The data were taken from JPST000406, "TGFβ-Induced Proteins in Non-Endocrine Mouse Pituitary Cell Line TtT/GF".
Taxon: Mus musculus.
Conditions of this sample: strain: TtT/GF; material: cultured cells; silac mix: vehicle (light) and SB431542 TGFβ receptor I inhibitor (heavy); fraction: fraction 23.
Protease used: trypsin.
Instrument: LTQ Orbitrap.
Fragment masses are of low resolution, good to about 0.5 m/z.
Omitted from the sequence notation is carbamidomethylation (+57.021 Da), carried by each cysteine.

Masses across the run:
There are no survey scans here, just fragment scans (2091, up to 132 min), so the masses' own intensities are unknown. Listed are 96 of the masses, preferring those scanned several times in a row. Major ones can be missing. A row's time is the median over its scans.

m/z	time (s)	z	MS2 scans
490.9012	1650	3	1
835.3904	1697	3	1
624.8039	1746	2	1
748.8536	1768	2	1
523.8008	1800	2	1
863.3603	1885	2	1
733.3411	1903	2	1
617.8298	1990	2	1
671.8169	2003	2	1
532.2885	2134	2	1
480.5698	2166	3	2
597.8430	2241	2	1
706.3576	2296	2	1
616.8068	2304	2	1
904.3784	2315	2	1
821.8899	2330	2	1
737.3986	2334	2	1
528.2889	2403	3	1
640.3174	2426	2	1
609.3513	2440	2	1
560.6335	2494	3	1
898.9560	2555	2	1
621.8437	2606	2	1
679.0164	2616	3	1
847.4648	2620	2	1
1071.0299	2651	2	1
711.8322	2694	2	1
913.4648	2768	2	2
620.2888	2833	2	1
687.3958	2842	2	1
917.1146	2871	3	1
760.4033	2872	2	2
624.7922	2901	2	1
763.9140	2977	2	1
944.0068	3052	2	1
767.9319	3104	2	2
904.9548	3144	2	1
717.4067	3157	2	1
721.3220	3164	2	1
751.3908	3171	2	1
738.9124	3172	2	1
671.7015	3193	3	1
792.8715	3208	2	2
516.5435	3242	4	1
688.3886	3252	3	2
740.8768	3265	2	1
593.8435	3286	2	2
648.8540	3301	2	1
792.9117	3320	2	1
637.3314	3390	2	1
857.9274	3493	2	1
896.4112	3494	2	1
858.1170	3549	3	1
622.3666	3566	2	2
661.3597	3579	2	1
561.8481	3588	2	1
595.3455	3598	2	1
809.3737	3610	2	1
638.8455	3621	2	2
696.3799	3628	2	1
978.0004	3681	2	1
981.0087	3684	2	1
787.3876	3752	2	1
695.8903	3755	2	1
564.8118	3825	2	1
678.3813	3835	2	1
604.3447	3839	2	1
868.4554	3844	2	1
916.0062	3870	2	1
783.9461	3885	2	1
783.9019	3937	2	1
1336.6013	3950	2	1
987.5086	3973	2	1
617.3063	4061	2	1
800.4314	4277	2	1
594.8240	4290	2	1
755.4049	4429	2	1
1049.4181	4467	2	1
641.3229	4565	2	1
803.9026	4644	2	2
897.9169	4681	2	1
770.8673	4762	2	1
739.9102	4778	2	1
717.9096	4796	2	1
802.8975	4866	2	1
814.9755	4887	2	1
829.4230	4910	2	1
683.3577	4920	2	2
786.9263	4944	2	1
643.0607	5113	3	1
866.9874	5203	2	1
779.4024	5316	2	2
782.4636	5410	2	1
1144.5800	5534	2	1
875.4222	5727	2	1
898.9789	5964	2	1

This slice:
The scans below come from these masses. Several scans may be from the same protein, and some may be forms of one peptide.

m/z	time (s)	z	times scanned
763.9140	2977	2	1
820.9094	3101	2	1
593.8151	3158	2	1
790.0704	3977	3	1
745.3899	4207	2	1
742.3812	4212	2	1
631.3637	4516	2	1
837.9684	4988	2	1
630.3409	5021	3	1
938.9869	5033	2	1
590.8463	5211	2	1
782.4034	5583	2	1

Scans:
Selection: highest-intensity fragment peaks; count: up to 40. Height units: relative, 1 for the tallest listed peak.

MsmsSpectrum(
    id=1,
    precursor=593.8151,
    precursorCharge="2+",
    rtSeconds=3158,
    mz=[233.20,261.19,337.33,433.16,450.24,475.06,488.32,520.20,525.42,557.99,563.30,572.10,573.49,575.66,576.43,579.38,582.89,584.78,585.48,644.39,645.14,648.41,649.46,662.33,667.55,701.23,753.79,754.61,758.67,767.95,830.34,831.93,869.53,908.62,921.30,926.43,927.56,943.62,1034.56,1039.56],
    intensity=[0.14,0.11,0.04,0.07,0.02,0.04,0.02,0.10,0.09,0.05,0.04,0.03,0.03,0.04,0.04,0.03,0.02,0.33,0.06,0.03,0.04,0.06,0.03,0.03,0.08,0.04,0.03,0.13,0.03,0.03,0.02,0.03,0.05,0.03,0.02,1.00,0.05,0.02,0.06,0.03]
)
Proposed peptides: {"FLGDSAAGMAIK(+6.02)": "99%"}
From: Hypoxia up-regulated protein 1 (Hyou1, Q9JKR6)
Peak assignments: 233.20 -> a(2), 261.19 -> b(2), 337.33 -> y(3), 433.16 -> b(4), 520.20 -> b(5), 525.42 -> y(5), 563.30 -> a(6), 579.38 -> y(6)-17, 584.78 -> p-18(2+), 644.39 -> b(7)-18, 662.33 -> b(7), 667.55 -> y(7), 754.61 -> y(8), 869.53 -> y(9), 908.62 -> y(10)-18, 921.30 -> b(10), 926.43 -> y(10), 927.56 -> y(10) isotope, 1034.56 -> b(11), 1039.56 -> y(11)

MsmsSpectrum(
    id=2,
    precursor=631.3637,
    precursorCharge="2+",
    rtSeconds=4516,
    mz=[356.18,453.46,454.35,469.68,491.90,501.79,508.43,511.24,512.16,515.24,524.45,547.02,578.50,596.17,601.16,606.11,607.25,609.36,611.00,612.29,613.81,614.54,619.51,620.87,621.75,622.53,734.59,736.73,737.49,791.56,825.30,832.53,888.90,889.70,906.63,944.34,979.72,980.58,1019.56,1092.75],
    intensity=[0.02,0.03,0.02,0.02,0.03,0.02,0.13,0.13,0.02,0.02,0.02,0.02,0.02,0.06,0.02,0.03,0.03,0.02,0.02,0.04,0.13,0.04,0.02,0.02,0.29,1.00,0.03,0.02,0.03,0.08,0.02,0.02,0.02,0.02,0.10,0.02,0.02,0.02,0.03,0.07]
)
Proposed peptides: {"QNLDGLLNQLK(+6.02)": "99%"}
From: Cytoplasmic dynein 1 heavy chain 1 (Dync1h1, Q9JHU4)
Peak assignments: 508.43 -> y(4), 511.24 -> b(5)-17, 512.16 -> b(5)-17 isotope, 622.53 -> p-18(2+), 734.59 -> y(6), 737.49 -> b(7)-17, 791.56 -> y(7), 906.63 -> y(8), 979.72 -> b(9)-17, 980.58 -> b(9)-17 isotope, 1019.56 -> y(9), 1092.75 -> b(10)-17

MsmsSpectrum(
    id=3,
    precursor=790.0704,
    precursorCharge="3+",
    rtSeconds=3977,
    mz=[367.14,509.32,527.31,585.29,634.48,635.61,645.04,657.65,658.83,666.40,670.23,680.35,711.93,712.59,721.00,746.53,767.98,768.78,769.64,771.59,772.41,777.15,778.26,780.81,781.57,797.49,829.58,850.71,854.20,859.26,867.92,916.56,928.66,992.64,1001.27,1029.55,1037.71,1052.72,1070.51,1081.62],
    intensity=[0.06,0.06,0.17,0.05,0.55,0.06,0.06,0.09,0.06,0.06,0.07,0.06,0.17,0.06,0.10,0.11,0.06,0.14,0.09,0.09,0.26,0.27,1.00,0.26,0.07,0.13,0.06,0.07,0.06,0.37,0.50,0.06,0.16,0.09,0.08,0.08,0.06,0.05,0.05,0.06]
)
Proposed peptides: {"K(+6.02)DLYANNVLSGGTTMYPGIADR(+6.02)": "90%"}
From: Actin, alpha cardiac muscle 1 (Actc1, P68033) (or a close relative)
Peak assignments: 367.14 -> y(3), 509.32 -> b(4)-17, 634.48 -> y(6), 635.61 -> y(6) isotope, 657.65 -> y(13)-18(2+), 666.40 -> y(13)(2+), 711.93 -> b(14)-18(2+), 721.00 -> b(14)(2+), 772.41 -> y(15)(2+), 797.49 -> y(7), 829.58 -> y(16)(2+), 859.26 -> b(16)-18(2+), 867.92 -> b(16)(2+), 916.56 -> b(17)(2+), 928.66 -> y(8), 992.64 -> b(19)-18(2+), 1029.55 -> y(9), 1037.71 -> b(9)

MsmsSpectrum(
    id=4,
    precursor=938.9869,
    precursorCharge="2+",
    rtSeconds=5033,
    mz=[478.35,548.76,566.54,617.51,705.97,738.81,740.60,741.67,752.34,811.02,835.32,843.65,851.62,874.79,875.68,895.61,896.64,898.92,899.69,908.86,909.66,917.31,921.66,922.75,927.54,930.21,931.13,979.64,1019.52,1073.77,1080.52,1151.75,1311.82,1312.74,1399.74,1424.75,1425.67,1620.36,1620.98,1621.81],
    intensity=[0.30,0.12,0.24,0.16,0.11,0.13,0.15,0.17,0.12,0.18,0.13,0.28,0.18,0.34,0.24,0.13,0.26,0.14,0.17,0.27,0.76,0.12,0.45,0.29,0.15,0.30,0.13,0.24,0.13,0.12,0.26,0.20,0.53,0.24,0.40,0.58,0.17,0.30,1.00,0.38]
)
Proposed peptides: {"AGKPVICATQMLESMIK": "99%"}
From: Pyruvate kinase PKM (Pkm, P52480)
Peak assignments: 478.35 -> y(4), 566.54 -> b(6), 811.02 -> y(14)(2+), 851.62 -> y(7), 930.21 -> p-18(2+), 979.64 -> y(8), 1080.52 -> y(9), 1151.75 -> y(10), 1311.82 -> y(11), 1312.74 -> y(11) isotope, 1399.74 -> b(13), 1424.75 -> y(12), 1425.67 -> y(12) isotope, 1620.98 -> y(14), 1621.81 -> y(14) isotope

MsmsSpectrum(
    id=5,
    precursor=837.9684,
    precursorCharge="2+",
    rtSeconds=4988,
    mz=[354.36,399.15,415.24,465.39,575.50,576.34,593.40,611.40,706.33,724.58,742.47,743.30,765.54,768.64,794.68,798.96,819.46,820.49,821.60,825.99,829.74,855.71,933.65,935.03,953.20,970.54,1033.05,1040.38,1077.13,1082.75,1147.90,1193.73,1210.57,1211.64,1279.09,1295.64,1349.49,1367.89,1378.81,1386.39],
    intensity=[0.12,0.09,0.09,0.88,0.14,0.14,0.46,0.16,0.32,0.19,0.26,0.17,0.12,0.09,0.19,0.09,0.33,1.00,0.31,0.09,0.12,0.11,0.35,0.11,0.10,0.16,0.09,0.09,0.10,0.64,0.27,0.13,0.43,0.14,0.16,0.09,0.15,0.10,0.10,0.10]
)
Proposed peptides: {"SPLVMDVLNIQGVQR(+6.02)": "99%"}
From: Cytoplasmic dynein 1 heavy chain 1 (Dync1h1, Q9JHU4)
Peak assignments: 465.39 -> y(4), 575.50 -> y(5)-18, 593.40 -> y(5), 706.33 -> y(6), 724.58 -> b(7)-18, 742.47 -> b(7), 794.68 -> y(14)(2+), 820.49 -> y(7), 821.60 -> y(7) isotope, 855.71 -> b(8), 933.65 -> y(8), 1082.75 -> b(10), 1147.90 -> y(10), 1193.73 -> b(11)-17, 1210.57 -> b(11), 1211.64 -> b(11) isotope

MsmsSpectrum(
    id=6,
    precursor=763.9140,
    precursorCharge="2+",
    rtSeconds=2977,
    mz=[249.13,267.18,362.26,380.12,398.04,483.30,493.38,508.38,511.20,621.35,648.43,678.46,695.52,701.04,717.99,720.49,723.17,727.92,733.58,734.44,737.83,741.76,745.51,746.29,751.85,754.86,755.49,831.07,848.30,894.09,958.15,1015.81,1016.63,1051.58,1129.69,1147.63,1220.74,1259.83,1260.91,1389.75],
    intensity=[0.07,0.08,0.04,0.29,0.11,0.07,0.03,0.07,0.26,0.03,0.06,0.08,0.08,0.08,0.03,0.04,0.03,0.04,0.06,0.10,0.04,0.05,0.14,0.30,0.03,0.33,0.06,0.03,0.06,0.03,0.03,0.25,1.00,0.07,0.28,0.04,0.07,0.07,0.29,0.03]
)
Proposed peptides: {"HEMLPANLIQAQR(+6.02)": "99%"}
From: 6-phosphogluconate dehydrogenase, decarboxylating (Pgd, Q9DCD0)
Peak assignments: 249.13 -> b(2)-18, 267.18 -> b(2), 362.26 -> y(3)-18, 380.12 -> y(3) or b(3)-18, 398.04 -> b(3), 483.30 -> a(4), 493.38 -> b(4)-18, 508.38 -> y(4), 511.20 -> b(4), 621.35 -> y(5), 695.52 -> y(12)(2+), 734.44 -> y(6), 754.86 -> p-18(2+), 1016.63 -> y(9), 1129.69 -> y(10), 1147.63 -> b(10), 1260.91 -> y(11), 1389.75 -> y(12)

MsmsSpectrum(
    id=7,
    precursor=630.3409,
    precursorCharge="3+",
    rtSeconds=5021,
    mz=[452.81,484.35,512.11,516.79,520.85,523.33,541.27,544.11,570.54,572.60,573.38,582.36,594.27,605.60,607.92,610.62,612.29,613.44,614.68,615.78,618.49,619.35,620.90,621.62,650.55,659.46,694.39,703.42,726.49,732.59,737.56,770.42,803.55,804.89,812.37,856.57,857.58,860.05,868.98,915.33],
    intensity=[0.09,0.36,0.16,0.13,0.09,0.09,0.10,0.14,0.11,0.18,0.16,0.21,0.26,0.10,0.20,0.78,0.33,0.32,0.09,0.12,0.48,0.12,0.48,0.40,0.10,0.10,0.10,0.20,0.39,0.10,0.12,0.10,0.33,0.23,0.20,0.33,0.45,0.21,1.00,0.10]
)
Proposed peptides: {"AGK(+6.02)PVICATQMLESMIK(+6.02)": "99%"}
From: Pyruvate kinase PKM (Pkm, P52480)
Peak assignments: 452.81 -> b(9)(2+), 484.35 -> y(4), 516.79 -> b(10)(2+), 544.11 -> y(9)(2+), 582.36 -> b(11)(2+), 613.44 -> y(5), 659.46 -> y(11)(2+), 703.42 -> b(13)(2+), 726.49 -> y(6), 732.59 -> b(7), 803.55 -> b(8), 857.58 -> y(7), 860.05 -> b(16)-18(2+), 868.98 -> b(16)(2+)

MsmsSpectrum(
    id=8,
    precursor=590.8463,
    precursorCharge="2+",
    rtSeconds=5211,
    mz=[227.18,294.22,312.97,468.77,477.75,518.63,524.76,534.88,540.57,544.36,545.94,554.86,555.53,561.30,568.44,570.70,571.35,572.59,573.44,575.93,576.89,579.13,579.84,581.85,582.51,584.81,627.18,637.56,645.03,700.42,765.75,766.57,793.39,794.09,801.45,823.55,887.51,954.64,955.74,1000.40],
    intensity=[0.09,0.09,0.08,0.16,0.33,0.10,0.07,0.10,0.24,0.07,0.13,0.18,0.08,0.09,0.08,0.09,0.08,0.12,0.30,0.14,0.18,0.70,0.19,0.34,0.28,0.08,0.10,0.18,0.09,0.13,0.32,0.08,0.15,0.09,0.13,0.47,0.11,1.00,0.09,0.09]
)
Proposed peptides: {"ILMWTELIR(+6.02)": "99%"}
From: NADH dehydrogenase [ubiquinone] iron-sulfur protein 8, mitochondrial (Ndufs8, Q8K3J1)
Peak assignments: 227.18 -> b(2), 294.22 -> y(2), 477.75 -> y(7)(2+), 544.36 -> b(4), 581.85 -> p-18(2+), 637.56 -> y(5), 823.55 -> y(6), 887.51 -> b(7), 954.64 -> y(7), 955.74 -> y(7) isotope

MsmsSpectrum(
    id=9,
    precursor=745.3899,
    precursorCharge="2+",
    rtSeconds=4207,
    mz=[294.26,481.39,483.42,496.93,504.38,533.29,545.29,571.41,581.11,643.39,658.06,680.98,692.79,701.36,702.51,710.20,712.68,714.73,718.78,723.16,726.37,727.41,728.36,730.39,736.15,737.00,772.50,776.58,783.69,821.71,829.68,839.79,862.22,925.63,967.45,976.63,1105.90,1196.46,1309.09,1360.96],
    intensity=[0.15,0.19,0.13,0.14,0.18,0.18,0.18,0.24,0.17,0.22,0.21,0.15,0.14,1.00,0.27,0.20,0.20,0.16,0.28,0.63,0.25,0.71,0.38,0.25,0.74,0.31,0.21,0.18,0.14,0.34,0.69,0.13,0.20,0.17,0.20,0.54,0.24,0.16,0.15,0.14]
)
Proposed peptides: {"TVAEIFGNSNYLR(+6.02)": "99%"}
From: 26S proteasome non-ATPase regulatory subunit 5 (Psmd5, Q8BJY1)
Peak assignments: 294.26 -> y(2), 545.29 -> y(9)(2+), 571.41 -> y(4), 643.39 -> b(6)-18, 736.15 -> p-18(2+), 772.50 -> y(6), 829.68 -> y(7), 976.63 -> y(8), 1196.46 -> b(11)

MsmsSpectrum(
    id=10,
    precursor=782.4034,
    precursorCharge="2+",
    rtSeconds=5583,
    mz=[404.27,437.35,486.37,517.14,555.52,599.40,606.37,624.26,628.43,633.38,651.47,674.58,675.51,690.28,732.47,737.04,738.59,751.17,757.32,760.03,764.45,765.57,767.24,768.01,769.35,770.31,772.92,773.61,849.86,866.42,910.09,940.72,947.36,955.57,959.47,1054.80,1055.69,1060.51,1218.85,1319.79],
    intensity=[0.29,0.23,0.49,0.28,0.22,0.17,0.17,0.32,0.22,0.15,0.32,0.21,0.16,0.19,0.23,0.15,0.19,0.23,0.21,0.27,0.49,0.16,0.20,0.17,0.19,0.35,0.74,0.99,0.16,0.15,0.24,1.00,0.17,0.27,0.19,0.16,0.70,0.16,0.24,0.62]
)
Proposed peptides: {"MLTYDPMLLFTGR(+6.02)": "99%"}
From: All-trans-retinol dehydrogenase [NAD(+)] ADH7 (Adh7, Q64437)
Peak assignments: 486.37 -> y(4), 599.40 -> y(5), 606.37 -> b(5)-18, 624.26 -> b(5), 651.47 -> y(11)-18(2+), 773.61 -> p-18(2+), 940.72 -> y(8), 1055.69 -> y(9), 1218.85 -> y(10), 1319.79 -> y(11)

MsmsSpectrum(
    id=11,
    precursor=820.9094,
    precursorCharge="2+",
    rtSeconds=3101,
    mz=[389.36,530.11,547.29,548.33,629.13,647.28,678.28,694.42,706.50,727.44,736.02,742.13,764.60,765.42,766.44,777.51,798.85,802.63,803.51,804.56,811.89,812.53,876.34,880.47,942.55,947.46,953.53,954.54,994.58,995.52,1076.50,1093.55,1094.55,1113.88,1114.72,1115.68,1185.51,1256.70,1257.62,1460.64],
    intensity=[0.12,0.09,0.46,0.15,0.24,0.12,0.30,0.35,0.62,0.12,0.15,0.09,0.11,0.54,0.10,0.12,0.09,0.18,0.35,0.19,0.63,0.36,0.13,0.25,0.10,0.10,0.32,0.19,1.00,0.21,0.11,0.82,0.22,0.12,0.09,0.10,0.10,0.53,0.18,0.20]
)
Proposed peptides: {"LGDVYVNDAFGTAHR(+6.02)": "99%"}
From: Phosphoglycerate kinase 1 (Pgk1, P09411) (or a close relative)
Peak assignments: 389.36 -> y(3), 547.29 -> y(5), 548.33 -> b(5), 629.13 -> y(11)(2+), 647.28 -> b(6), 678.28 -> y(12)(2+), 694.42 -> y(6), 736.02 -> y(13)(2+), 764.60 -> y(14)(2+), 765.42 -> y(7), 766.44 -> y(7) isotope, 811.89 -> p-18(2+), 876.34 -> b(8), 880.47 -> y(8), 947.46 -> b(9), 994.58 -> y(9), 995.52 -> y(9) isotope, 1076.50 -> b(10)-18 or y(10)-17, 1093.55 -> y(10), 1094.55 -> b(10), 1256.70 -> y(11), 1257.62 -> y(11) isotope, 1460.64 -> b(14)

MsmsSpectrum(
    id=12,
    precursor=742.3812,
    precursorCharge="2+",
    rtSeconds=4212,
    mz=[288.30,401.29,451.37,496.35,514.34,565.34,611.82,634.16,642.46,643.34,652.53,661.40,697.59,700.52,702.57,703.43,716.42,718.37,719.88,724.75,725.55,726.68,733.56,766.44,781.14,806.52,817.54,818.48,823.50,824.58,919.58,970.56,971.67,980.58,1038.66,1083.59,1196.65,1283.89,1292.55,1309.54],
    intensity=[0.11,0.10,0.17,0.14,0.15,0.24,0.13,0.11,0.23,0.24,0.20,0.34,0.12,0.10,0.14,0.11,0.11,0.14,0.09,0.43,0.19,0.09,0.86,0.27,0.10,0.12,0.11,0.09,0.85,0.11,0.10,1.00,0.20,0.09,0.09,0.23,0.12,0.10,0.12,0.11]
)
Relative to scan 9, this peptide measures about 6.02 Da lighter. Shared peaks include that scan's b(11). Shifted by that mass: that scan's y(2) to 288.30, y(4) to 565.34, y(6) to 766.44, y(7) to 823.50, y(8) to 970.56.
Proposed peptides: {"TVAEIFGNSNYLR": "99%"}
From: 26S proteasome non-ATPase regulatory subunit 5 (Psmd5, Q8BJY1)
Peak assignments: 288.30 -> y(2), 401.29 -> b(4), 451.37 -> y(3), 496.35 -> b(5)-18, 514.34 -> b(5), 565.34 -> y(4), 642.46 -> y(11)(2+), 643.34 -> b(6)-18, 652.53 -> y(5), 661.40 -> b(6), 700.52 -> b(7)-18, 718.37 -> b(7), 733.56 -> p-18(2+), 766.44 -> y(6), 806.52 -> y(7)-17, 823.50 -> y(7), 824.58 -> y(7) isotope, 919.58 -> b(9), 970.56 -> y(8), 971.67 -> y(8) isotope, 1083.59 -> y(9), 1196.65 -> b(11)

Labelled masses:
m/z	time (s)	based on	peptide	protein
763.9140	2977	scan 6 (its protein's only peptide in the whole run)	HEMLPANLIQAQR(+6.02)	Pgd (rests on one peptide)
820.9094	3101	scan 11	LGDVYVNDAFGTAHR(+6.02)	Pgk1 (or a close relative)
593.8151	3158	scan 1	FLGDSAAGMAIK(+6.02)	Hyou1
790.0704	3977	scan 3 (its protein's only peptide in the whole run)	K(+6.02)DLYANNVLSGGTTMYPGIADR(+6.02)	Actc1 (or a close relative) (rests on one peptide)
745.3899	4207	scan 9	TVAEIFGNSNYLR(+6.02)	Psmd5
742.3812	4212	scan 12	TVAEIFGNSNYLR	Psmd5
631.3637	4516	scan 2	QNLDGLLNQLK(+6.02)	Dync1h1
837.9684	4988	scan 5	SPLVMDVLNIQGVQR(+6.02)	Dync1h1
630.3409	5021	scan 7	AGK(+6.02)PVICATQMLESMIK(+6.02)	Pkm
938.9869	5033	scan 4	AGKPVICATQMLESMIK	Pkm
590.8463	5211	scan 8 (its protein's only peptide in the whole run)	ILMWTELIR(+6.02)	Ndufs8 (rests on one peptide)
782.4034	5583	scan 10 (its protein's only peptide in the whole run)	MLTYDPMLLFTGR(+6.02)	Adh7 (rests on one peptide)

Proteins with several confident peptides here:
- Scans 2 and 5: 2 peptides of Cytoplasmic dynein 1 heavy chain 1 (Dync1h1, Q9JHU4). These scans cover residues 1359-1369 and 1583-1597 of its 4644 residues.